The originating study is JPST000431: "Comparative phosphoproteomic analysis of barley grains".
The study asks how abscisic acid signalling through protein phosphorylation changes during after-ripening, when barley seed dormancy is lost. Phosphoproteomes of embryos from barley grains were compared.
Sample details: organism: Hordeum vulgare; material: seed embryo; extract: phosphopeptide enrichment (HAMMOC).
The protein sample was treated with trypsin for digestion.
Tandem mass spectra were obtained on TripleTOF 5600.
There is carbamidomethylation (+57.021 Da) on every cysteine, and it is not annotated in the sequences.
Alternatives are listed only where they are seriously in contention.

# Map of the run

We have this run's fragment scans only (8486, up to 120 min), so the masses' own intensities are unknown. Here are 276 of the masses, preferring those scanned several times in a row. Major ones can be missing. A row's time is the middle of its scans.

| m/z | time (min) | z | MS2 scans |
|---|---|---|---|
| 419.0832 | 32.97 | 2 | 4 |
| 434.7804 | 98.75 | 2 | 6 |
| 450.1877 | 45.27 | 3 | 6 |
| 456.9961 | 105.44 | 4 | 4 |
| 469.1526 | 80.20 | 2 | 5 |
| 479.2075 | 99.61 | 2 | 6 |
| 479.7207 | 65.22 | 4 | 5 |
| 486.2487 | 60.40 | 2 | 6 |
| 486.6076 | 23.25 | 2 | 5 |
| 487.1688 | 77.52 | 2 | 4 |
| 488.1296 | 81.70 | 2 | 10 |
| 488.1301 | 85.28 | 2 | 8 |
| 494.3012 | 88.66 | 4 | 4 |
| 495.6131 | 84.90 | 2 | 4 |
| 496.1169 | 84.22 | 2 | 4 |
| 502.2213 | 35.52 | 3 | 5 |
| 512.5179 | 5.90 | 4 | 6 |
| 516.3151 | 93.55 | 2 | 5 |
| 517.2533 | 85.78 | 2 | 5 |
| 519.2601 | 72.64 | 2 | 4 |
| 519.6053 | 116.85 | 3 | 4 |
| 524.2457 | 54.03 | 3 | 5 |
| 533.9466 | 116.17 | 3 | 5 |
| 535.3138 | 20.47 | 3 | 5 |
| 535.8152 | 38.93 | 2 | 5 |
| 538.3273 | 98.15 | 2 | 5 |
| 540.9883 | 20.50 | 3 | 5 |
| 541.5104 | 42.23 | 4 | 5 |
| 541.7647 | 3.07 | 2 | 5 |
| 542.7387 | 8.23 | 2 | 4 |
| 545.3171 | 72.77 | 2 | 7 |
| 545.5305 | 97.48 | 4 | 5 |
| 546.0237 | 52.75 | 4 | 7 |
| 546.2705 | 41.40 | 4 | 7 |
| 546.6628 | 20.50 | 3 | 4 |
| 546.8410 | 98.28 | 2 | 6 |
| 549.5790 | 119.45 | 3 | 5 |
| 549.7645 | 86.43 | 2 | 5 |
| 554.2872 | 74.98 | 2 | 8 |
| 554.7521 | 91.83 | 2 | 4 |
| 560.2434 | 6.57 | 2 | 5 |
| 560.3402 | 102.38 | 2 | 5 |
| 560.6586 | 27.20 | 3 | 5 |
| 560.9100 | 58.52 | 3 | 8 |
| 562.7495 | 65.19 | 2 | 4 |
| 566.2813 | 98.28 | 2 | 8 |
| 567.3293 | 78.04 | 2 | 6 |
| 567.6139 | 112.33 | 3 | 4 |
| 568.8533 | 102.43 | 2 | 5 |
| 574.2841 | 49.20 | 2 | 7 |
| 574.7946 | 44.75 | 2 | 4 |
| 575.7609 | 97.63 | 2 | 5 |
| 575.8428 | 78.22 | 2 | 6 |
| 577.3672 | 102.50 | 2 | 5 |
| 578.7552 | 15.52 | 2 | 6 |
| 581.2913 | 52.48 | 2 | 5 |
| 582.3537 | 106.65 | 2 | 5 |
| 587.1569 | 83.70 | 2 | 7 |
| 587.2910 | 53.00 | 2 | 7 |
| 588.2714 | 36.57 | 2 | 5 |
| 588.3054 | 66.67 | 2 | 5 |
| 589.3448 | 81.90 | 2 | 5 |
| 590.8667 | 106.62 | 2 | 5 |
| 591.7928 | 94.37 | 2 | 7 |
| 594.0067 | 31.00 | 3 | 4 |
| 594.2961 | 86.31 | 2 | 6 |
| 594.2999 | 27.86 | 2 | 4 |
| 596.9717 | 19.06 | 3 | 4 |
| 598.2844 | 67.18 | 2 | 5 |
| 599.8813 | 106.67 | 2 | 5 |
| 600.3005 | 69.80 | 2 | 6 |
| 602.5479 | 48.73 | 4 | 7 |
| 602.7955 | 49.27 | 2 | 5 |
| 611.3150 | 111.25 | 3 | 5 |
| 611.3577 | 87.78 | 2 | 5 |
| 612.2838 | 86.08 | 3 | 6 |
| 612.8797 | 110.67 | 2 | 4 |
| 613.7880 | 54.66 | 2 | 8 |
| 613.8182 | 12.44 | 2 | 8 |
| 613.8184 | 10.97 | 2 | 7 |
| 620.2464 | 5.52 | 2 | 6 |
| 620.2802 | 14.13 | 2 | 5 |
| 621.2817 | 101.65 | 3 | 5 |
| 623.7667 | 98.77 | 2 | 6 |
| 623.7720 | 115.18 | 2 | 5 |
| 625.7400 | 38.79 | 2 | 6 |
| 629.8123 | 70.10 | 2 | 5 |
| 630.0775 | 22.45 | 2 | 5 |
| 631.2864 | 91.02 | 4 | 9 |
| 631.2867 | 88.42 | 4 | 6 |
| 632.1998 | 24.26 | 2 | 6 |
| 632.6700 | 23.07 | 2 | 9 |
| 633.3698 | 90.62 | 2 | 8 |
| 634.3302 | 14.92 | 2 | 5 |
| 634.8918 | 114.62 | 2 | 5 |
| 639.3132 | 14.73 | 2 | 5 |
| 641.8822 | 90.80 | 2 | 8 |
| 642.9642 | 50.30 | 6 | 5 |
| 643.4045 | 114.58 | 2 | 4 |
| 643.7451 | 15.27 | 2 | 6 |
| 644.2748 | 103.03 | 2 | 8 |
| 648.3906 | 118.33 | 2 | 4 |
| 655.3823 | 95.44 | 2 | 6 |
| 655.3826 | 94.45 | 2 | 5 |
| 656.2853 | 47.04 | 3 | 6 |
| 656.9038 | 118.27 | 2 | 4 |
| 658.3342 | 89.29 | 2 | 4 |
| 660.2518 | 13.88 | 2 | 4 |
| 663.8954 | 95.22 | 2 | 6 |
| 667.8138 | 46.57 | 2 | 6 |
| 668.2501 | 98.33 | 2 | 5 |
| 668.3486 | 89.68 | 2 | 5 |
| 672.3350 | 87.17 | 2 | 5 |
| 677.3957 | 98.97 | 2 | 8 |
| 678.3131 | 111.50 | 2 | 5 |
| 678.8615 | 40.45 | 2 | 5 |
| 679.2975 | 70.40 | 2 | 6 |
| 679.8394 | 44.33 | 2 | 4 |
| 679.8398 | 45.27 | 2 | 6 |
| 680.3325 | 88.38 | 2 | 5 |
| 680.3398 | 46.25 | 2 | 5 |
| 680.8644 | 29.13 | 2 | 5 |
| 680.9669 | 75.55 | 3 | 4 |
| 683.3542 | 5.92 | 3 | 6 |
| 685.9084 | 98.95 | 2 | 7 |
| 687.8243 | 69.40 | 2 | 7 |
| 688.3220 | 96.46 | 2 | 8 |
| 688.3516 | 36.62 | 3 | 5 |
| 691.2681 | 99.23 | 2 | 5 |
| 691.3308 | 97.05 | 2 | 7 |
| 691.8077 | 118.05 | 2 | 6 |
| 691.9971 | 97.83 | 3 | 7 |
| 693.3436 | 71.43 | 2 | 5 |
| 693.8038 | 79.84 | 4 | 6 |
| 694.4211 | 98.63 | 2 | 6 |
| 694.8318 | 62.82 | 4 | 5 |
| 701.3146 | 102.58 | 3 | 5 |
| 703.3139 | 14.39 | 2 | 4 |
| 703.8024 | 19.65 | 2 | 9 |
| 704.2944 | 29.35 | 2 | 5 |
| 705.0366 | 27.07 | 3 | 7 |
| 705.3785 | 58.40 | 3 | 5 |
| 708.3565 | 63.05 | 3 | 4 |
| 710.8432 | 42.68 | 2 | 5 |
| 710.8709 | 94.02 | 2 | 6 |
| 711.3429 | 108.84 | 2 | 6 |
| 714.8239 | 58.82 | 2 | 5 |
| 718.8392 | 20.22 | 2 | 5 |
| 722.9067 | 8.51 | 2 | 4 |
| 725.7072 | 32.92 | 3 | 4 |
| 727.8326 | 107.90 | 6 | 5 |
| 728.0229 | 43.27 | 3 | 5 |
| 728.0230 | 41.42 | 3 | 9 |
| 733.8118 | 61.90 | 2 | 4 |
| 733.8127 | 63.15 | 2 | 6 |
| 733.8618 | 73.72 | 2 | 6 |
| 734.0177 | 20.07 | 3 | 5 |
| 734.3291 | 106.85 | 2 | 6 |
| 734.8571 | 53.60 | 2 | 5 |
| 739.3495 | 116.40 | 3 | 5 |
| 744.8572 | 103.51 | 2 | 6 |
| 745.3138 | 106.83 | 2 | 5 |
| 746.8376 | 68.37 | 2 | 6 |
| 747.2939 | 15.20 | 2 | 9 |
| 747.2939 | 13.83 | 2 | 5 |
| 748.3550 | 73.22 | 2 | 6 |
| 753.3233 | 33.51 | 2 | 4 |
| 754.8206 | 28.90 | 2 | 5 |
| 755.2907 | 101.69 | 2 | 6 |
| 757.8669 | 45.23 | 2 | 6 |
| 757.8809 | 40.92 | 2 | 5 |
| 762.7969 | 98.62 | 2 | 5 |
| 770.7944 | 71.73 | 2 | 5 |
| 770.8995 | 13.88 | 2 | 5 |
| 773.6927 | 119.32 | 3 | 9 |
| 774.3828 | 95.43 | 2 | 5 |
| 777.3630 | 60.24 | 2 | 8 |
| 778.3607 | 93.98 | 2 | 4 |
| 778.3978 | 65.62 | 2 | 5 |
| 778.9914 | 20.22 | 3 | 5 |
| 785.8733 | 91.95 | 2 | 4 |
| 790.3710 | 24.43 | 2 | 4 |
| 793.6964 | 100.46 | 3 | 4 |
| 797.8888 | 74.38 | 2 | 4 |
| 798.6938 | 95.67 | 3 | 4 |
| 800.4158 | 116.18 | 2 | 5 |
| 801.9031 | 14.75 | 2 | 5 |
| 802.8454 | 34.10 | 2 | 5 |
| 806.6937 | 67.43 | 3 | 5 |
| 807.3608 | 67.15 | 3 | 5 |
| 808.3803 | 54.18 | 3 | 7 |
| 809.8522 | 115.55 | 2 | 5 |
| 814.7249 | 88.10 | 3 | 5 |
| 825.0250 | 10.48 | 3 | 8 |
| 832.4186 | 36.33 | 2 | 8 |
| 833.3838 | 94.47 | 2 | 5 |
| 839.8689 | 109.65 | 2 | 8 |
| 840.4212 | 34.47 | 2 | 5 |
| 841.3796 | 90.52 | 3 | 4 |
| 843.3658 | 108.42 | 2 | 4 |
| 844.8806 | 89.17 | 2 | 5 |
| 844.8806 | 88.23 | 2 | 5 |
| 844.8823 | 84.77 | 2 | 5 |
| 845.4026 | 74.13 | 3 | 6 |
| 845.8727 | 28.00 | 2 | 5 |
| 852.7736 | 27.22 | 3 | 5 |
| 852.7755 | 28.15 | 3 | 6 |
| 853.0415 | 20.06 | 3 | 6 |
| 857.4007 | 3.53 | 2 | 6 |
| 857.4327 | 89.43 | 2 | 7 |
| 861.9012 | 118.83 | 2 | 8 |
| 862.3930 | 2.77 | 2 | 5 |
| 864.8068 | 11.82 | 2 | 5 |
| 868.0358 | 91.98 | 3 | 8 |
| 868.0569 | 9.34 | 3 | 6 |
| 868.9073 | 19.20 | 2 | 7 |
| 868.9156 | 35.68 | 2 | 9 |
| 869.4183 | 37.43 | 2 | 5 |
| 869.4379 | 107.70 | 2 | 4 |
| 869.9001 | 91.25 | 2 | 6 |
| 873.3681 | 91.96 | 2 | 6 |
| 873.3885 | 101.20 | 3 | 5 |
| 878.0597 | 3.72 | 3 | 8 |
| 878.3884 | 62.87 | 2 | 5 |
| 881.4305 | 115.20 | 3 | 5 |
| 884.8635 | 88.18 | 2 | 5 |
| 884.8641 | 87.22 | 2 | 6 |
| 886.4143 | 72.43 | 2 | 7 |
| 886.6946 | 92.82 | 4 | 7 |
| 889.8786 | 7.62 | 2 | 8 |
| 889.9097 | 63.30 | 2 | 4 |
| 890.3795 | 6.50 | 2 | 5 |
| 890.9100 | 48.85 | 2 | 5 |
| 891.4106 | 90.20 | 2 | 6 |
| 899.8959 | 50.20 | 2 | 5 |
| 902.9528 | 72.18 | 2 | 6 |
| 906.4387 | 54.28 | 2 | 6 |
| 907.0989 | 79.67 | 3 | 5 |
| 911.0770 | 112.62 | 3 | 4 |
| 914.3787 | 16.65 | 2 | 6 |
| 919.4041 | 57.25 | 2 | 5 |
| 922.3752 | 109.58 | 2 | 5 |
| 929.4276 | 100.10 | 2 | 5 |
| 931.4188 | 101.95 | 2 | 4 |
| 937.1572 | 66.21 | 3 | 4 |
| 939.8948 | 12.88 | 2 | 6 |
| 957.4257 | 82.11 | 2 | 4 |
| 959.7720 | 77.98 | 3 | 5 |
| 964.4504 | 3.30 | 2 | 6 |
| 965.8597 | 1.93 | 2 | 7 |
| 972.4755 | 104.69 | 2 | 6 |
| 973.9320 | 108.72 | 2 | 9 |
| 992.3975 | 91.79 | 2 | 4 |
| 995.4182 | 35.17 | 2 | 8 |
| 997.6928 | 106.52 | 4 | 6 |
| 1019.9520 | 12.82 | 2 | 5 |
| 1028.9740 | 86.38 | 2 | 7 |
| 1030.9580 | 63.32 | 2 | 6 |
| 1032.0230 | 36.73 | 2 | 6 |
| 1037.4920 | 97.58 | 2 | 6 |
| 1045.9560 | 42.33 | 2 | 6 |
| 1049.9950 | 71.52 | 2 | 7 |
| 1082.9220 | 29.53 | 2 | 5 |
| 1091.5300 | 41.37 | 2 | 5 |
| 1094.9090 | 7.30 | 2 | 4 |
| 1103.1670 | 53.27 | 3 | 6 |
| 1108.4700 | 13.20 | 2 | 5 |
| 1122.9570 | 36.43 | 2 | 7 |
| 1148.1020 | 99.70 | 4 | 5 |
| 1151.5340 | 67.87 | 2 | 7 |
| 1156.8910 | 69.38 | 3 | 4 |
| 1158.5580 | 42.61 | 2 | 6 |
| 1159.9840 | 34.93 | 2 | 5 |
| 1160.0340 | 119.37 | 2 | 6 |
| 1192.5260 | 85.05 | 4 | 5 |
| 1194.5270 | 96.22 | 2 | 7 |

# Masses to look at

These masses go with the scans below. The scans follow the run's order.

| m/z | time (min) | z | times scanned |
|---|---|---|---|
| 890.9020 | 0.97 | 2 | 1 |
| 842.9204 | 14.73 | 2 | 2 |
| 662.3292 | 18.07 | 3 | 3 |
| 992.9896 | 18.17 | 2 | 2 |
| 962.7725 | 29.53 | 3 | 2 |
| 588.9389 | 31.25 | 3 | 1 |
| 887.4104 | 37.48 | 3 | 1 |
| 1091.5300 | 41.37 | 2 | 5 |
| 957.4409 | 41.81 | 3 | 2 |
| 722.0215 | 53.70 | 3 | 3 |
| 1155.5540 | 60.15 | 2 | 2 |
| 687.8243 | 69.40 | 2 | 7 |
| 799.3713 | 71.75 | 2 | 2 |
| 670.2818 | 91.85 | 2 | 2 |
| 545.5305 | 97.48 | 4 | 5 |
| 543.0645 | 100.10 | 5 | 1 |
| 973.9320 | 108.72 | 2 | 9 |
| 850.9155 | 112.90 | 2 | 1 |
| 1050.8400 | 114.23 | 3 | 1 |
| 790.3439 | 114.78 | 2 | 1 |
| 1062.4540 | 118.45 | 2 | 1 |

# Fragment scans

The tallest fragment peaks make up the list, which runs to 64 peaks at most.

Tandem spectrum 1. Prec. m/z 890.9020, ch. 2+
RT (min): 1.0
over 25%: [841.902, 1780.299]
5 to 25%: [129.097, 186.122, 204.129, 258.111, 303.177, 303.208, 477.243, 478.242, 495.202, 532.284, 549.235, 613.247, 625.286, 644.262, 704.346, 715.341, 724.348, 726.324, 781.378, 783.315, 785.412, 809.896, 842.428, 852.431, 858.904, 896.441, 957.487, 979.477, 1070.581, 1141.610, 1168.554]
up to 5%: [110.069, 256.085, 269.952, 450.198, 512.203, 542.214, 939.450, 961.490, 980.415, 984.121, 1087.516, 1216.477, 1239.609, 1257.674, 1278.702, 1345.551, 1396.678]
Matches:
* DAAM(ox)HALGLT(ph)GDQTVGK - about even, 55%
* DAAM(ox)HALGLTGDQT(ph)VGK - about even, 45%
Positional isomers that this scan does not fully resolve.
Assignments for the leading candidate: 303.21 [y(3) +VGK]; 704.35 [y(7)]; 1168.55 [y(11)]; 1239.61 [y(12) +A]; 258.11 [b(3) +DAA]; 542.21 [b(5) +M(ox)H]; 613.25 [b(6) +A]; 726.32 [b(7) +L]; 896.44 [b(9) +GL]; 957.49 [y(10)-H3PO4]; 1070.58 [y(11)-H3PO4]; 1141.61 [y(12)-H3PO4]; 1278.70 [y(13)-H3PO4]; 979.48 [b(10)-H3PO4]; 841.90 [p-H3PO4++]; 858.90 [p-CH4SO++]; 110.07 [imm. H]

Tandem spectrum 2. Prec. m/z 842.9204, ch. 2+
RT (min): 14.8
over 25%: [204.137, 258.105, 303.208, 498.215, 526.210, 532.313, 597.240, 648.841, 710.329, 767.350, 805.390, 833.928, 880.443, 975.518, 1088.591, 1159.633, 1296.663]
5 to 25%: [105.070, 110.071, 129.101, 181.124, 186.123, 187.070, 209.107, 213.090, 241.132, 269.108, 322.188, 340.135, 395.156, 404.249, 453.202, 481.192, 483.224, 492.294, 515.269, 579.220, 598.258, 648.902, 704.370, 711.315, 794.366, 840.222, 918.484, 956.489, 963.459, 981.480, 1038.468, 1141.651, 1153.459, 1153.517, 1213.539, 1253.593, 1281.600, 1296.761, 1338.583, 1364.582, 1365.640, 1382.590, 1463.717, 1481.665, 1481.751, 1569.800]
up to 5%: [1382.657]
Matches:
* DAAMHALGLTGDQTVGK - almost certain, 99%
Assignments: 204.14 [y(2) +GK]; 303.21 [y(3) +V]; 404.25 [y(4) +T]; 532.31 [y(5) +Q]; 704.37 [y(7) +GD]; 805.39 [y(8) +T]; 918.48 [y(9) +L]; 975.52 [y(10) +G]; 1088.59 [y(11) +L]; 1159.63 [y(12) +A]; 648.84 [y(13)++ +H]; 1569.80 [y(16) +AAM]; 187.07 [b(2) +DA]; 258.11 [b(3) +A]; 526.21 [b(5) +MH]; 597.24 [b(6) +A]; 710.33 [b(7) +L]; 767.35 [b(8) +G]; 880.44 [b(9) +L]; 981.48 [b(10) +T]; 1153.52 [b(12) +GD]; 1281.60 [b(13) +Q]; 1382.66 [b(14) +T]; 129.10 [y(1)-H2O]; 186.12 [y(2)-H2O]; 1481.75 [y(15)-NH3]; 963.46 [b(10)-H2O]; 1463.72 [b(15)-H2O]; 498.22 [a(5)]; 1253.59 [a(13)]; 833.93 [p-H2O++]; 269.11 [int. MH]; 322.19 [int. HAL]; 110.07 [imm. H]

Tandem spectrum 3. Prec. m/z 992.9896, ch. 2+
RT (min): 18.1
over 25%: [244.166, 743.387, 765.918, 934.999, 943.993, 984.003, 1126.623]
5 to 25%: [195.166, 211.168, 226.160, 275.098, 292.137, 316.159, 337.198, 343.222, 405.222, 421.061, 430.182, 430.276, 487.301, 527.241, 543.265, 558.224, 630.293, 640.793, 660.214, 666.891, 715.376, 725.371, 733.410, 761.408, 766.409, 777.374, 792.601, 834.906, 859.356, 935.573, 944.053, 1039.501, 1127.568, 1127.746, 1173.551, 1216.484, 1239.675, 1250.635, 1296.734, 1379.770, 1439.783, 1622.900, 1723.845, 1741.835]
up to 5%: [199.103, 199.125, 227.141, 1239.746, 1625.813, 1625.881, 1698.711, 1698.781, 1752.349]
Matches:
* LSSS(ph)PHGIPTGSSPIGSVPK - more likely than not, 70%
* LS(ph)SSPHGIPTGSSPIGSVPK - less likely, 15%
* LSS(ph)SPHGIPTGSSPIGSVPK - less likely, 5%
Positional isomers that this scan does not fully resolve.
Assignments for the leading candidate: 244.17 [y(2) +PK]; 1126.62 [y(12)]; 1239.68 [y(13) +I]; 1296.73 [y(14) +G]; 765.92 [y(16)++ +PH]; 859.36 [b(8)]; 1741.84 [b(18)]; 227.14 [y(2)-NH3]; 761.41 [b(8)-H3PO4]; 943.99 [p-H3PO4++]; 984.00 [p-H2O++]; 405.22 [int. PHGI]

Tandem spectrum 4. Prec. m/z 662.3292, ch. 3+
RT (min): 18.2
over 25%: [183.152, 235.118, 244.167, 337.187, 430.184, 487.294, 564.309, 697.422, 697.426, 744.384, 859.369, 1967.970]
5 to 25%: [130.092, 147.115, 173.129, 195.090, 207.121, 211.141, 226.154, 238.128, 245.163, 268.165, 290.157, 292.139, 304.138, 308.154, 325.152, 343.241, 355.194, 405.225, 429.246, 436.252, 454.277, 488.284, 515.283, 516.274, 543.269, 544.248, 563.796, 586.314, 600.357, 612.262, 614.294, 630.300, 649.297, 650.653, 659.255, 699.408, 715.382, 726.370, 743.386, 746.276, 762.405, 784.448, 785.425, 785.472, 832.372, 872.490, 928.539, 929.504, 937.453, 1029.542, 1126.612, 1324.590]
Matches:
* LSSS(ph)PHGIPTGSSPIGSVPK - about even, 60%
* LS(ph)SSPHGIPTGSSPIGSVPK - less likely, 20%
* LSS(ph)SPHGIPTGSSPIGSVPK - less likely, 15%
Positional isomers that this scan does not fully resolve.
Assignments for the leading candidate: 147.12 [y(1) +K]; 244.17 [y(2) +P]; 343.24 [y(3) +V]; 487.29 [y(5) +GS]; 697.43 [y(7) +PI]; 784.45 [y(8) +S]; 436.25 [y(9)++ +S]; 1029.54 [y(11) +TG]; 515.28 [y(11)++]; 1126.61 [y(12) +P]; 746.28 [b(7)]; 859.37 [b(8) +I]; 430.18 [b(8)++]; 226.15 [y(2)-H2O]; 207.12 [y(4)-NH3++]; 173.13 [a(2)]; 268.17 [int. GIP]; 292.14 [int. PHG]; 405.23 [int. PHGI]

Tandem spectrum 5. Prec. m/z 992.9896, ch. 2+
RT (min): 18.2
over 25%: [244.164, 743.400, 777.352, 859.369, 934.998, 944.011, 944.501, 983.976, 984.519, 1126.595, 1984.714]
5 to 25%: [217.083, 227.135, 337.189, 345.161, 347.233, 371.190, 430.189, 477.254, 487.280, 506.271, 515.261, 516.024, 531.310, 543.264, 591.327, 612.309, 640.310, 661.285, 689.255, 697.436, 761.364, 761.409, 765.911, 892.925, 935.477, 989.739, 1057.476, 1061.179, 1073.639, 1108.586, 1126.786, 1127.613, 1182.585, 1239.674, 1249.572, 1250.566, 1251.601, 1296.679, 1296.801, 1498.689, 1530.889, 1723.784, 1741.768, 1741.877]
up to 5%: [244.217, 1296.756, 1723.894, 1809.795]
Matches:
* LSSS(ph)PHGIPTGSSPIGSVPK - more likely than not, 75%
* LSS(ph)SPHGIPTGSSPIGSVPK - less likely, 10%
* another sequence or form - less likely, 15%
Positional isomers that this scan does not fully resolve.
Assignments for the leading candidate: 244.16 [y(2) +PK]; 487.28 [y(5) +GSV]; 697.44 [y(7) +PI]; 1126.60 [y(12)]; 1239.67 [y(13) +I]; 765.91 [y(16)++ +PHG]; 892.93 [y(18)++ +SS(ph)]; 689.26 [b(6)]; 859.37 [b(8) +GI]; 1057.48 [b(10) +PT]; 1498.69 [b(15)]; 1741.77 [b(18) +GSV]; 227.14 [y(2)-NH3]; 506.27 [y(11)-H2O++]; 1108.59 [y(12)-H2O]; 1723.78 [b(18)-H2O]; 944.01 [p-H3PO4++]; 983.98 [p-H2O++]; 430.19 [int. PTGSS]

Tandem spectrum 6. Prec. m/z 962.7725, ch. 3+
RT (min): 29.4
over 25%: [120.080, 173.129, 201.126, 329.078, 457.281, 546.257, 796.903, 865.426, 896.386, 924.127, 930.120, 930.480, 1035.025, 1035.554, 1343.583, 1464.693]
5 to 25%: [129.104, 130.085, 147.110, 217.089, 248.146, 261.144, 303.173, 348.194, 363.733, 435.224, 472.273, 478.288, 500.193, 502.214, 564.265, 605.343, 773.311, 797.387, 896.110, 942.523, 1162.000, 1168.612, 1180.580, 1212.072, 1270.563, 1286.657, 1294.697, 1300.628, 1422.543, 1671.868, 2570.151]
Matches:
* TVFSESS(ph)PELHGAPM(ox)YDSERIPAAAK - more likely than not, 80%
* TVFSES(ph)SPELHGAPM(ox)YDSERIPAAAK - less likely, 10%
Positional isomers that this scan does not fully resolve.
Assignments for the leading candidate: 147.11 [y(1) +K]; 457.28 [y(5)]; 363.73 [y(7)++ +RI]; 942.52 [y(9) +SE]; 1464.69 [y(13)]; 796.90 [y(15)++ +GA]; 865.43 [y(16)++ +H]; 1035.03 [y(19)++ +PEL]; 1343.58 [y(24)++]; 201.13 [b(2) +TV]; 348.19 [b(3) +F]; 435.22 [b(4) +S]; 564.27 [b(5) +E]; 129.10 [y(1)-H2O]; 130.09 [y(1)-NH3]; 546.26 [b(5)-H2O]; 173.13 [a(2)]; 930.12 [p-H3PO4+++]; 120.08 [imm. F]

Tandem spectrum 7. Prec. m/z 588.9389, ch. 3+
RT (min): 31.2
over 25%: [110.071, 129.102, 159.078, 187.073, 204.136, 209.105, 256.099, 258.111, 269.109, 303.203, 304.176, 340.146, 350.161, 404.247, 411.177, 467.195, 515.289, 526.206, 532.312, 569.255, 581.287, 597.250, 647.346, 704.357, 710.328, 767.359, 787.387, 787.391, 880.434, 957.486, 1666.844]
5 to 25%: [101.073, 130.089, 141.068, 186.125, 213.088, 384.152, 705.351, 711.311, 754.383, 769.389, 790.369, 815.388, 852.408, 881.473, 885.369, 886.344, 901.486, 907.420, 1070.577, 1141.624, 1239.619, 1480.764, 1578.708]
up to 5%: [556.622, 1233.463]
Relative to scan 2, this peptide measures about 79.97 Da heavier. Recurring here: that scan's b(7), b(8), b(9), y(2), y(3), y(4), y(5) and y(7). Shifted by that mass: that scan's y(8) to 885.37, y(12) to 1239.62.
Matches:
* DAAMHALGLT(ph)GDQTVGK - almost certain, 99%
Assignments: 204.14 [y(2) +GK]; 303.20 [y(3) +V]; 404.25 [y(4) +T]; 532.31 [y(5) +Q]; 647.35 [y(6) +D]; 704.36 [y(7) +G]; 885.37 [y(8) +T(ph)]; 1239.62 [y(12)]; 1578.71 [y(15) +AMH]; 187.07 [b(2) +DA]; 258.11 [b(3) +A]; 526.21 [b(5) +MH]; 597.25 [b(6) +A]; 710.33 [b(7) +L]; 767.36 [b(8) +G]; 880.43 [b(9) +L]; 129.10 [y(1)-H2O]; 130.09 [y(1)-NH3]; 186.13 [y(2)-H2O]; 515.29 [y(5)-NH3]; 787.39 [y(8)-H3PO4]; 957.49 [y(10)-H3PO4]; 1070.58 [y(11)-H3PO4]; 1141.62 [y(12)-H3PO4]; 705.35 [y(14)-H3PO4++]; 1480.76 [y(15)-H3PO4]; 159.08 [a(2)]; 569.26 [a(6)]; 209.11 [int. HA]; 269.11 [int. MH]; 340.15 [int. AMH]; 101.07 [imm. Q]; 110.07 [imm. H]

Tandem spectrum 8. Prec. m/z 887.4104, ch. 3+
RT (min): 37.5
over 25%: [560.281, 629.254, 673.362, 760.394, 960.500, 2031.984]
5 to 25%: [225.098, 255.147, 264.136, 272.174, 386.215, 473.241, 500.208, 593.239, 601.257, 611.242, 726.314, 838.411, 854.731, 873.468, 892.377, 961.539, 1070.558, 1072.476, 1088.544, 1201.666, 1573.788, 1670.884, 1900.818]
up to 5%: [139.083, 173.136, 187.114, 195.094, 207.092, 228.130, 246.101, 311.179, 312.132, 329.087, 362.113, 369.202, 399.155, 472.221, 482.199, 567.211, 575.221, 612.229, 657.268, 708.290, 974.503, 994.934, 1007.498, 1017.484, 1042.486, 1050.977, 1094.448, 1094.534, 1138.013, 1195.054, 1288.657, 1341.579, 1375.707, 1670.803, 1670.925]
Matches:
* HSSSTEPPS(ph)PPTSSLQSLSISSNPR - highly likely, 95%
Assignments: 272.17 [y(2) +PR]; 386.22 [y(3) +N]; 473.24 [y(4) +S]; 560.28 [y(5) +S]; 673.36 [y(6) +I]; 760.39 [y(7) +S]; 873.47 [y(8) +L]; 960.50 [y(9) +S]; 1201.67 [y(11) +LQ]; 1375.71 [y(13) +SS]; 1573.79 [y(15) +PT]; 1670.88 [y(16) +P]; 2031.98 [y(19) +PPS(ph)]; 225.10 [b(2) +HS]; 312.13 [b(3) +S]; 399.16 [b(4) +S]; 500.21 [b(5) +T]; 629.25 [b(6) +E]; 726.31 [b(7) +P]; 1900.82 [b(18)]; 1050.98 [b(20)++ +SI]; 1138.01 [b(22)++ +SS]; 1195.05 [b(23)++ +N]; 255.15 [y(2)-NH3]; 1070.56 [y(10)-H2O]; 1007.50 [y(19)-H2O++]; 207.09 [b(2)-H2O]; 482.20 [b(5)-H2O]; 611.24 [b(6)-H2O]; 708.29 [b(7)-H2O]; 892.38 [b(9)-H3PO4]; 601.26 [a(6)]; 362.11 [int. PPS(ph)]; 657.27 [int. PPS(ph)PPT]

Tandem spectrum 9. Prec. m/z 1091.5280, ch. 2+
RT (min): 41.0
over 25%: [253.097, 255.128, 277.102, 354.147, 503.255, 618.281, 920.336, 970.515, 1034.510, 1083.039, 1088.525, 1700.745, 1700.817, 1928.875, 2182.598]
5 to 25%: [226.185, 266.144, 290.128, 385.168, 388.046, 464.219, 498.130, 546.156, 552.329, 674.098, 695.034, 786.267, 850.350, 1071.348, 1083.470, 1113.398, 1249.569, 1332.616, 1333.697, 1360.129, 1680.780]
Matches:
* DHTKPVQQVLADMTN(deam)GGVDR - less likely, 30%
* another sequence or form - more likely than not, 70%
Assignments: 503.26 [y(5)]; 618.28 [y(6) +N(deam)]; 1700.82 [y(16)]; 253.10 [b(2) +DH]; 464.22 [b(4)-H2O]

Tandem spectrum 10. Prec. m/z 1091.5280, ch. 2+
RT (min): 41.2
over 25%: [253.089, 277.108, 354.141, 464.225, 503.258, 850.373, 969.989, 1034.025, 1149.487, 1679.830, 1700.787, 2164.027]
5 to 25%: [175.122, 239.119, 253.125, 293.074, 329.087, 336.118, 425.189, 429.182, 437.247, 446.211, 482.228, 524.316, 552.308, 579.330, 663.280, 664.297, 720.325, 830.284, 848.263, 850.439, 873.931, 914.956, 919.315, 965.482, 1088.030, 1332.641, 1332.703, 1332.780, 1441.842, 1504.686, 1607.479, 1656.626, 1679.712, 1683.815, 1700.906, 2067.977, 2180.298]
Matches:
* DHTKPVQQVLADMTN(deam)GGVDR - highly likely, 90%
Assignments: 175.12 [y(1) +R]; 503.26 [y(5)]; 850.37 [y(8) +MTN(deam)]; 1504.69 [y(14)]; 914.96 [y(17)++ +KPV]; 965.48 [y(18)++ +T]; 1034.03 [y(19)++ +H]; 253.09 [b(2) +DH]; 354.14 [b(3) +T]; 482.23 [b(4) +K]; 1332.70 [b(12)]; 1679.83 [b(15) +MTN(deam)]; 1683.82 [y(16)-NH3]; 464.23 [b(4)-H2O]

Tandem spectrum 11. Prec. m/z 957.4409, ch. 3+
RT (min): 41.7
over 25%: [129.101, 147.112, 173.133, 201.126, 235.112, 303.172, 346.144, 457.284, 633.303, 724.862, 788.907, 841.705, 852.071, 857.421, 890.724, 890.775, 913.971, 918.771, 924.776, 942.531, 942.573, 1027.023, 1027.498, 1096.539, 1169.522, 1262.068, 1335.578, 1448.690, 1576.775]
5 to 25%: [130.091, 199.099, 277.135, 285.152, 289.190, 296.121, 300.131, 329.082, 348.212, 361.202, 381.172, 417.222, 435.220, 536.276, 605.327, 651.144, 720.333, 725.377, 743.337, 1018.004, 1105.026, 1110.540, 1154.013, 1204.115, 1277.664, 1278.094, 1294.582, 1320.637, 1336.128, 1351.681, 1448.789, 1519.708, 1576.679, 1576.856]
Matches:
* TVFSESS(ph)PELHGAPMYDSERIPAAAK - more likely than not, 80%
* TVFSES(ph)SPELHGAPMYDSERIPAAAK - less likely, 20%
Positional isomers that this scan does not fully resolve.
Assignments for the leading candidate: 147.11 [y(1) +K]; 289.19 [y(3) +AA]; 457.28 [y(5) +PA]; 942.53 [y(9)]; 1351.68 [y(12) +MYD]; 724.86 [y(13)++ +P]; 1576.78 [y(15) +GA]; 788.91 [y(15)++]; 857.42 [y(16)++ +H]; 913.97 [y(17)++ +L]; 1027.02 [y(19)++ +PE]; 1154.01 [y(21)++ +SS(ph)]; 1262.07 [y(23)++ +SE]; 1335.58 [y(24)++ +F]; 201.13 [b(2) +TV]; 435.22 [b(4) +FS]; 129.10 [y(1)-H2O]; 1018.00 [y(19)-H2O++]; 1105.03 [y(21)-H3PO4++]; 1336.13 [y(25)-H3PO4++]; 720.33 [b(7)-H3PO4]; 1278.09 [b(24)-H3PO4++]; 924.78 [p-H3PO4+++]

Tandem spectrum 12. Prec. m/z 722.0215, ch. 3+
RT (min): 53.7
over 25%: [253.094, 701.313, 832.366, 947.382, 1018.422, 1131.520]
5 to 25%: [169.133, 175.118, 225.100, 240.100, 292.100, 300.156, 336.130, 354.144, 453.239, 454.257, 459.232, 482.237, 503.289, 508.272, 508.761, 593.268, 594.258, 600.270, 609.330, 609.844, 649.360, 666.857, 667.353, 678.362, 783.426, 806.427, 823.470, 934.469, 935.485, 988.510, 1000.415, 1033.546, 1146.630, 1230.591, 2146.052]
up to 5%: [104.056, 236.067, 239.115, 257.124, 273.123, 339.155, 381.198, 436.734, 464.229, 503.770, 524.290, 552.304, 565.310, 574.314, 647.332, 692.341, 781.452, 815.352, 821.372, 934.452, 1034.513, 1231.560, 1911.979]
Compared with scan 10, the neutral mass is about 18.00 Da lighter. Recurring here: that scan's b(2), b(3), b(4) and y(1). Moved by the same mass: that scan's y(8) to 832.37.
Matches:
* DHTKPVQQVLADMTN(-nh3)GGVDR - more likely than not, 65%
* another sequence or form - less likely, 35%
Assignments: 175.12 [y(1) +R]; 600.27 [y(6)]; 701.31 [y(7) +T]; 832.37 [y(8) +M]; 947.38 [y(9) +D]; 1018.42 [y(10) +A]; 1131.52 [y(11) +L]; 1230.59 [y(12) +V]; 1911.98 [y(18)]; 253.09 [b(2) +DH]; 354.14 [b(3) +T]; 482.24 [b(4) +K]; 678.36 [b(6) +PV]; 806.43 [b(7) +Q]; 934.47 [b(8) +Q]; 1033.55 [b(9) +V]; 1146.63 [b(10) +L]; 609.33 [b(11)++ +A]; 666.86 [b(12)++ +D]; 273.12 [y(2)-NH3]; 1000.42 [y(10)-H2O]; 336.13 [b(3)-H2O]; 464.23 [b(4)-H2O]; 459.23 [b(8)-NH3++]; 508.27 [b(9)-H2O++]; 508.76 [b(9)-NH3++]; 565.31 [b(10)-NH3++]; 225.10 [a(2)]; 239.12 [int. HT]; 257.12 [int. QQ]; 300.16 [int. LAD]; 667.35 [b(12)++ isotope]

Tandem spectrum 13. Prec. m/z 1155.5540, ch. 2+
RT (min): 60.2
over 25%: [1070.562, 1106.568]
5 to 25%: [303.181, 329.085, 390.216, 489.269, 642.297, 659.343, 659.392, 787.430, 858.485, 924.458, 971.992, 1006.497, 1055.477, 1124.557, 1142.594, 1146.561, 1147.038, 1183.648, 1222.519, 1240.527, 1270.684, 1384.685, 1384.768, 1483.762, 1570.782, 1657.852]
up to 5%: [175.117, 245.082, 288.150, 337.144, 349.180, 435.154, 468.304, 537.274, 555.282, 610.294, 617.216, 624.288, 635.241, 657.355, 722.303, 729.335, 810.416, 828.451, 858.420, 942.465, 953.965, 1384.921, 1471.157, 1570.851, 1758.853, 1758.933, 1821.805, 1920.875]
Matches:
* SIS(ph)PSTSSVNSLPDAQGLVSGAR - highly likely, 95%
Assignments: 175.12 [y(1) +R]; 303.18 [y(3) +GA]; 390.22 [y(4) +S]; 489.27 [y(5) +V]; 659.39 [y(7) +GL]; 787.43 [y(8) +Q]; 858.49 [y(9) +A]; 1070.56 [y(11) +PD]; 1183.65 [y(12) +L]; 1270.68 [y(13) +S]; 1483.76 [y(15) +VN]; 1657.85 [y(17) +SS]; 1758.93 [y(18) +T]; 971.99 [y(20)++ +PS]; 1055.48 [y(21)++ +S(ph)]; 1240.53 [b(12)]; 1821.81 [b(18)]; 1920.88 [b(19) +V]; 1006.50 [y(21)-H3PO4++]; 555.28 [b(6)-H3PO4]; 635.24 [b(6)-H2O]; 642.30 [b(7)-H3PO4]; 729.34 [b(8)-H3PO4]; 942.47 [b(10)-H3PO4]; 1222.52 [b(12)-H2O]; 1106.57 [p-H3PO4++]; 1146.56 [p-H2O++]; 1147.04 [p-NH3++]

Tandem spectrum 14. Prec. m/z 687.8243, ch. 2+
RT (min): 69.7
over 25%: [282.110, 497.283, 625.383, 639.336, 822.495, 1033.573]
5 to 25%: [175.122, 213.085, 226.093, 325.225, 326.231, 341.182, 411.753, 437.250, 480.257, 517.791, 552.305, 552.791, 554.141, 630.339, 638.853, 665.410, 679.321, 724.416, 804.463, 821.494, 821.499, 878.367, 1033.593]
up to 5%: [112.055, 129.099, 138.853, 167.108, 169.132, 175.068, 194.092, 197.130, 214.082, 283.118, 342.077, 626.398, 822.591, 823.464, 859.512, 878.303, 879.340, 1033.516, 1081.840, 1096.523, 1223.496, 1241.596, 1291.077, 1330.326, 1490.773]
Matches:
* SSS(ph)PDPVKPPQR - about even, 60%
* S(ph)SSPDPVKPPQR - less likely, 35%
* SS(ph)SPDPVKPPQR - less likely, 5%
Positional isomers that this scan does not fully resolve.
Assignments for the leading candidate: 175.12 [y(1) +R]; 497.28 [y(4) +PPQ]; 625.38 [y(5) +K]; 821.50 [y(7) +PV]; 1033.57 [y(9) +PD]; 175.07 [b(2) +SS]; 554.14 [b(5) +S(ph)PD]; 878.37 [b(8) +PVK]; 480.26 [y(4)-NH3]; 804.46 [y(7)-NH3]; 679.32 [p-NH3++]; 169.13 [int. PV-CO]; 197.13 [int. PV]; 213.09 [int. PD]; 325.23 [int. PVK]

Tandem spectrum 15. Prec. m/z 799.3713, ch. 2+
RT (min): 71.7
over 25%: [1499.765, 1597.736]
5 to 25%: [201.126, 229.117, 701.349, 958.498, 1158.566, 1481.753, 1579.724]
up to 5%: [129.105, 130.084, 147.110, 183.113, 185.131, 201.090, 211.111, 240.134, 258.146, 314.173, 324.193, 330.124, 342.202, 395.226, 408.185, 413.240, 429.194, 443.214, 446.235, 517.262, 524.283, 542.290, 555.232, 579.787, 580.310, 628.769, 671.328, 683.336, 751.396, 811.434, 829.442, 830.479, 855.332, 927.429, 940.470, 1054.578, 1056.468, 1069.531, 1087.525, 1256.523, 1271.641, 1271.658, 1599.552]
Matches:
* EVIAEEKPSAS(ph)TEK - about even, 55%
* EVIAEEKPSAST(ph)EK - less likely, 25%
* EVIAEEKPS(ph)ASTEK - less likely, 15%
Positional isomers that this scan does not fully resolve.
Assignments for the leading candidate: 927.43 [y(8)]; 1056.47 [y(9) +E]; 1256.52 [y(11) +AE]; 628.77 [y(11)++]; 229.12 [b(2) +EV]; 342.20 [b(3) +I]; 413.24 [b(4) +A]; 542.29 [b(5) +E]; 671.33 [b(6) +E]; 258.15 [y(2)-H2O]; 517.26 [y(5)-H3PO4]; 701.35 [y(7)-H3PO4]; 829.44 [y(8)-H3PO4]; 958.50 [y(9)-H3PO4]; 1087.53 [y(10)-H3PO4]; 1158.57 [y(11)-H3PO4]; 579.79 [y(11)-H3PO4++]; 1271.64 [y(12)-H3PO4]; 211.11 [b(2)-H2O]; 324.19 [b(3)-H2O]; 395.23 [b(4)-H2O]; 201.13 [a(2)]; 1597.74 [p]; 314.17 [int. IAE]; 443.21 [int. IAEE]

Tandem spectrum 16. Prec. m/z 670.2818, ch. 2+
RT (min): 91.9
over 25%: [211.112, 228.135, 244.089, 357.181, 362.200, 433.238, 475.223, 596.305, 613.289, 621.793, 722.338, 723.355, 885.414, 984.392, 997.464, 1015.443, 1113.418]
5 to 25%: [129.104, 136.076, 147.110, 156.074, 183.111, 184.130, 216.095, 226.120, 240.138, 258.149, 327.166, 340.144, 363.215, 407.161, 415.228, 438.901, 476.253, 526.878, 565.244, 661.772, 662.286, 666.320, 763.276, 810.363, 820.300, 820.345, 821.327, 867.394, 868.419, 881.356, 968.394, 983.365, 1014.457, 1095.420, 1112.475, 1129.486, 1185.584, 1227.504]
Matches:
* LNEYGS(ph)YASQK - almost certain, 99%
Assignments: 147.11 [y(1) +K]; 362.20 [y(3) +SQ]; 433.24 [y(4) +A]; 596.31 [y(5) +Y]; 228.14 [b(2) +LN]; 357.18 [b(3) +E]; 129.10 [y(1)-H2O]; 258.15 [y(2)-NH3]; 415.23 [y(4)-H2O]; 722.34 [y(7)-H3PO4]; 885.41 [y(8)-H3PO4]; 1014.46 [y(9)-H3PO4]; 1095.42 [y(9)-NH3]; 340.14 [b(3)-NH3]; 661.77 [p-NH3++]; 136.08 [imm. Y]

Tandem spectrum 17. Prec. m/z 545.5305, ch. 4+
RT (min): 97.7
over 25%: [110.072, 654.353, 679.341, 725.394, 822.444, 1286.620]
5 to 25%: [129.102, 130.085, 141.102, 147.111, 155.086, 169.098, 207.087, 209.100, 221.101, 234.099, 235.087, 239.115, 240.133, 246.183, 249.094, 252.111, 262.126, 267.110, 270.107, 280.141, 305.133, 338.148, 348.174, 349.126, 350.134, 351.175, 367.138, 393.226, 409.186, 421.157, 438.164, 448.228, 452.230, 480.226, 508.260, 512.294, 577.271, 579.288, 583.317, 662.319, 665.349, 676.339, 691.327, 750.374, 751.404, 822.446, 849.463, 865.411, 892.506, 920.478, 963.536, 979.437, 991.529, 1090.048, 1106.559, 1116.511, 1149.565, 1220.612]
Matches:
* HNDAPGVRPGDLGAPAAAHEVK - almost certain, 99%
Assignments: 147.11 [y(1) +K]; 246.18 [y(2) +V]; 583.32 [y(5) +AHE]; 654.35 [y(6) +A]; 725.39 [y(7) +A]; 822.45 [y(8) +P]; 252.11 [b(2) +HN]; 367.14 [b(3) +D]; 691.33 [b(7)]; 1116.51 [b(11)]; 1286.62 [b(13) +LG]; 679.34 [b(14)++ +A]; 129.10 [y(1)-H2O]; 130.09 [y(1)-NH3]; 234.10 [b(2)-H2O]; 235.09 [b(2)-NH3]; 349.13 [b(3)-H2O]; 1090.05 [p++]; 141.10 [int. AP-CO]; 169.10 [int. AP]; 239.12 [int. HE-CO]; 240.13 [int. APA]; 267.11 [int. HE]; 270.11 [int. PGD]; 280.14 [int. AAH]; 338.15 [int. AHE]; 351.18 [int. AAAH]; 409.19 [int. AAHE]; 448.23 [int. PAAAH]; 577.27 [int. PAAAHE]; 110.07 [imm. H]

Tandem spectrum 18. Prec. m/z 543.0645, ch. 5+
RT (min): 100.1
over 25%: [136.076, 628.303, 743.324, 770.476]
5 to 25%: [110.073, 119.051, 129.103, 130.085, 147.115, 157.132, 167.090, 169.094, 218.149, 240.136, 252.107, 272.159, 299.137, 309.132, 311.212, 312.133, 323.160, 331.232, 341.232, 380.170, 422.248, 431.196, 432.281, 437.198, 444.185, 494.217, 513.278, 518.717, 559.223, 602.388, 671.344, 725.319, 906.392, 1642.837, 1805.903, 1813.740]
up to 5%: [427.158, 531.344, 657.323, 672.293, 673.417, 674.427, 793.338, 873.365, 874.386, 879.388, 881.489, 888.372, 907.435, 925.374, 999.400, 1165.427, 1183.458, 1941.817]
Matches:
* AIRGDDDYYGGHGQGHNQPAAVTLAK - almost certain, 99%
Assignments: 147.12 [y(1) +K]; 218.15 [y(2) +A]; 331.23 [y(3) +L]; 432.28 [y(4) +T]; 531.34 [y(5) +V]; 602.39 [y(6) +A]; 673.42 [y(7) +A]; 770.48 [y(8) +P]; 1642.84 [y(17)]; 1805.90 [y(18) +Y]; 341.23 [b(3) +AIR]; 513.28 [b(5) +GD]; 628.30 [b(6) +D]; 743.32 [b(7) +D]; 906.39 [b(8) +Y]; 1813.74 [b(17)]; 1941.82 [b(18) +Q]; 129.10 [y(1)-H2O]; 130.09 [y(1)-NH3]; 725.32 [b(7)-H2O]; 888.37 [b(8)-H2O]; 157.13 [a(2)]; 240.14 [int. PAA]; 252.11 [int. HN]; 272.16 [int. AVT]; 309.13 [int. GHN]; 444.19 [int. RGDD]; 110.07 [imm. H]; 136.08 [imm. Y]

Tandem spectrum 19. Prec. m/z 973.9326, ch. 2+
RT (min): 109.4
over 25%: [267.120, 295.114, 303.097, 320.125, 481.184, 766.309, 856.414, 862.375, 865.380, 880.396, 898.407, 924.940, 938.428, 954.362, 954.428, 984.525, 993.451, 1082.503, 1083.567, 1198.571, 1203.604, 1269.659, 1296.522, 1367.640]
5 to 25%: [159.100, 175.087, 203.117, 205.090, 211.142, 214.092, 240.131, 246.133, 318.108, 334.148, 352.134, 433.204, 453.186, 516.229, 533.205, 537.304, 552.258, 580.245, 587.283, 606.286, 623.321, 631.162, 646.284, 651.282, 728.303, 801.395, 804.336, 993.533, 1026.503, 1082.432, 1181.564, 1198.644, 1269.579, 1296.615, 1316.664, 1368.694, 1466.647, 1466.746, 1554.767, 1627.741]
Matches:
* M(ox)FGEVADVKPLLS(ph)GSWD - highly likely, 90%
* M(ox)FGEVADVKPLLSGS(ph)WD - less likely, 5%
Positional isomers that this scan does not fully resolve.
Assignments for the leading candidate: 320.13 [y(2) +WD]; 1082.50 [y(9)]; 1181.56 [y(10) +V]; 1367.64 [y(12) +AD]; 295.11 [b(2) +M(ox)F]; 352.13 [b(3) +G]; 481.18 [b(4) +E]; 580.25 [b(5) +V]; 651.28 [b(6) +A]; 766.31 [b(7) +D]; 865.38 [b(8) +V]; 1203.60 [b(11) +KPL]; 1627.74 [b(15)]; 533.21 [y(5)-H3PO4]; 646.28 [y(6)-H3PO4]; 856.41 [y(8)-H3PO4]; 984.53 [y(9)-H3PO4]; 1269.66 [y(12)-H3PO4]; 1554.77 [y(15)-H3PO4]; 587.28 [b(6)-CH4SO]; 898.41 [b(16)-H2O++]; 267.12 [a(2)]; 924.94 [p-H3PO4++]

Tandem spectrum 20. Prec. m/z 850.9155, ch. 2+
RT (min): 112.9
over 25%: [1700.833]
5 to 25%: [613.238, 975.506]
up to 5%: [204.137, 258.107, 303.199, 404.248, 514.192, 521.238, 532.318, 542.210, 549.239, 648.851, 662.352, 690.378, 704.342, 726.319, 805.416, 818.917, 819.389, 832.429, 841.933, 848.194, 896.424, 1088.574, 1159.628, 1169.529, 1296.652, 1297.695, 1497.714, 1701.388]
Compared with scan 2, the neutral mass is about 15.99 Da heavier. Shared peaks include scan 2's y(2), y(3), y(4), y(5), y(10), y(11), y(12) and y(13)++. Shifted by that mass: scan 2's b(5) to 542.21, b(6) to 613.24, b(7) to 726.32, b(9) to 896.42, b(12) to 1169.53.
Matches:
* DAAM(ox)HALGLTGDQTVGK - almost certain, 99%
Assignments: 204.14 [y(2) +GK]; 303.20 [y(3) +V]; 404.25 [y(4) +T]; 532.32 [y(5) +Q]; 805.42 [y(8) +TGD]; 975.51 [y(10) +GL]; 1088.57 [y(11) +L]; 1159.63 [y(12) +A]; 648.85 [y(13)++ +H]; 258.11 [b(3) +DAA]; 542.21 [b(5) +M(ox)H]; 613.24 [b(6) +A]; 726.32 [b(7) +L]; 896.42 [b(9) +GL]; 1169.53 [b(12) +TGD]; 1497.71 [b(15) +QTV]; 549.24 [b(6)-CH4SO]; 832.43 [b(9)-CH4SO]; 818.92 [p-CH4SO++]

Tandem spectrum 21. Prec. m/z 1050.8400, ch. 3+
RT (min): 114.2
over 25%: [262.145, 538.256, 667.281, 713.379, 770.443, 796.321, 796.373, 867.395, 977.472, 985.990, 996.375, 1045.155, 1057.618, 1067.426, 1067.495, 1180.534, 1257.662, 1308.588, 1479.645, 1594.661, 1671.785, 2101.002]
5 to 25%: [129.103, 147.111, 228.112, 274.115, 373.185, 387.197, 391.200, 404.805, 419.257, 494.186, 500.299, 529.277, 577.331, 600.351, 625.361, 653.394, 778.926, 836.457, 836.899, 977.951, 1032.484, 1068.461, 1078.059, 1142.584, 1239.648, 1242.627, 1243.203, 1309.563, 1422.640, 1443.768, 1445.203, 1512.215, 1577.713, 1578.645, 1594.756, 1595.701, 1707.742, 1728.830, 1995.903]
Matches:
* KKVEDAVEGTISWLDGNQLAEAEEFEDK - almost certain, 99%
Assignments: 147.11 [y(1) +K]; 538.26 [y(4) +FED]; 667.28 [y(5) +E]; 796.32 [y(6) +E]; 1180.53 [y(10)]; 1308.59 [y(11) +Q]; 1422.64 [y(12) +N]; 1479.65 [y(13) +G]; 1594.66 [y(14) +D]; 1707.74 [y(15) +L]; 129.10 [b(2)++ +KK]; 770.44 [b(7)]; 529.28 [b(10)++ +EGT]; 1257.66 [b(12) +IS]; 1443.77 [b(13) +W]; 778.93 [b(14)++ +L]; 985.99 [b(18)++]; 1078.06 [b(20)++ +LA]; 1142.58 [b(21)++ +E]; 1242.63 [b(23)++ +AE]; 1445.20 [b(26)++ +EFE]; 1239.65 [b(12)-H2O]; 713.38 [b(13)-H2O++]; 977.47 [b(18)-NH3++]; 1045.16 [p-NH3+++]; 274.12 [int. SW]

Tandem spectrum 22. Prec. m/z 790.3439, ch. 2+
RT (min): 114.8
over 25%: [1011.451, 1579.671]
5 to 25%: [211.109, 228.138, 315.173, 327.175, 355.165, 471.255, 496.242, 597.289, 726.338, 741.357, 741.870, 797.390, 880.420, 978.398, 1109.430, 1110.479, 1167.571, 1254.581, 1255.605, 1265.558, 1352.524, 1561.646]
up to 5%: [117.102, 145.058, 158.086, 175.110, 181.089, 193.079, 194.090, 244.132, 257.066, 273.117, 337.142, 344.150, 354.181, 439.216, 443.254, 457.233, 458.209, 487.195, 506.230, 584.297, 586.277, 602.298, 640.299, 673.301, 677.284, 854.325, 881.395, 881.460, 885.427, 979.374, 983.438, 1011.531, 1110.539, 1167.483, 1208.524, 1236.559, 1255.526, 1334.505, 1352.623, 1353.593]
Matches:
* VQSGVMT(ph)AETGTYR - almost certain, 99%
Assignments: 496.24 [y(4)]; 597.29 [y(5) +T]; 726.34 [y(6) +E]; 797.39 [y(7) +A]; 978.40 [y(8) +T(ph)]; 1109.43 [y(9) +M]; 1208.52 [y(10) +V]; 228.14 [b(2) +VQ]; 471.26 [b(5) +SGV]; 602.30 [b(6) +M]; 880.42 [y(8)-H3PO4]; 1011.45 [y(9)-H3PO4]; 506.23 [y(9)-H3PO4++]; 1110.54 [y(10)-H3PO4]; 1254.58 [y(12)-H3PO4]; 211.11 [b(2)-NH3]; 354.18 [b(4)-H2O]; 355.17 [b(4)-NH3]; 584.30 [b(6)-H2O]; 885.43 [b(9)-H3PO4]; 741.36 [p-H3PO4++]; 273.12 [int. QSG]

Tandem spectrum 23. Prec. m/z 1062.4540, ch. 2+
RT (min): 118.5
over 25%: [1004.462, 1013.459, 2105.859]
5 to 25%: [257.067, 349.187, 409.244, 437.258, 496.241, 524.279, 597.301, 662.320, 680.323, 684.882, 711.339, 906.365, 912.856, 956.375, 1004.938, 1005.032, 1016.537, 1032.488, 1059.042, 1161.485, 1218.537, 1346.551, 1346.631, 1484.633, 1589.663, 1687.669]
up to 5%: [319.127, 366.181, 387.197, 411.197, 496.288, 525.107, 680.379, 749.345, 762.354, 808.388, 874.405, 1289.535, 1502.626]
Matches:
* VISHSSS(ph)GAGESAYNTFSSR - about even, 50%
* VISHSS(ph)SGAGESAYNTFSSR - about even, 45%
Positional isomers that this scan does not fully resolve.
Assignments for the leading candidate: 349.19 [y(3) +SSR]; 597.30 [y(5) +TF]; 711.34 [y(6) +N]; 874.41 [y(7) +Y]; 1032.49 [y(9) +SA]; 1218.54 [y(11) +GE]; 1687.67 [y(16)]; 912.86 [y(17)++ +H]; 956.38 [y(18)++ +S]; 437.26 [b(4)]; 524.28 [b(5) +S]; 906.37 [b(9)]; 1502.63 [y(15)-H3PO4]; 1589.66 [y(16)-H3PO4]; 680.32 [b(7)-H3PO4]; 808.39 [b(9)-H3PO4]; 496.29 [a(5)]; 1013.46 [p-H3PO4++]

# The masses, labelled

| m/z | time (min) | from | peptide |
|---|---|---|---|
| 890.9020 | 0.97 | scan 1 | DAAM(ox)HALGLT(ph)GDQTVGK (site uncertain) |
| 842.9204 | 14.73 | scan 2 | DAAMHALGLTGDQTVGK |
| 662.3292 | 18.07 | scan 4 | LSSS(ph)PHGIPTGSSPIGSVPK (site uncertain) |
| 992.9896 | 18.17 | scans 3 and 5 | LSSS(ph)PHGIPTGSSPIGSVPK (site uncertain) |
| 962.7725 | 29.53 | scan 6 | TVFSESS(ph)PELHGAPM(ox)YDSERIPAAAK (site uncertain) |
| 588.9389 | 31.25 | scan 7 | DAAMHALGLT(ph)GDQTVGK |
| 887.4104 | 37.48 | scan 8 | HSSSTEPPS(ph)PPTSSLQSLSISSNPR |
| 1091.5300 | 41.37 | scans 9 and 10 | DHTKPVQQVLADMTN(deam)GGVDR |
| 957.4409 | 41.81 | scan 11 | TVFSESS(ph)PELHGAPMYDSERIPAAAK (site uncertain) |
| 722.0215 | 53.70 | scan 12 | DHTKPVQQVLADMTN(-nh3)GGVDR (uncertain) |
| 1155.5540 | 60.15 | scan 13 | SIS(ph)PSTSSVNSLPDAQGLVSGAR |
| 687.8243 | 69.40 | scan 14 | SSS(ph)PDPVKPPQR (site uncertain) |
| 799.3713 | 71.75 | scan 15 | EVIAEEKPSAS(ph)TEK (site uncertain) |
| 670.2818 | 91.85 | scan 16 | LNEYGS(ph)YASQK |
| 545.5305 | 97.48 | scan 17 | HNDAPGVRPGDLGAPAAAHEVK |
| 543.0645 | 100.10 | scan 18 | AIRGDDDYYGGHGQGHNQPAAVTLAK |
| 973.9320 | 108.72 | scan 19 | M(ox)FGEVADVKPLLS(ph)GSWD (site uncertain) |
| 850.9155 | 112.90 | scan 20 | DAAM(ox)HALGLTGDQTVGK |
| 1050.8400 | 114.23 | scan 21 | KKVEDAVEGTISWLDGNQLAEAEEFEDK |
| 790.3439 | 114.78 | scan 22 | VQSGVMT(ph)AETGTYR |
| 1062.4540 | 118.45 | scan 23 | VISHSSS(ph)GAGESAYNTFSSR (site uncertain) |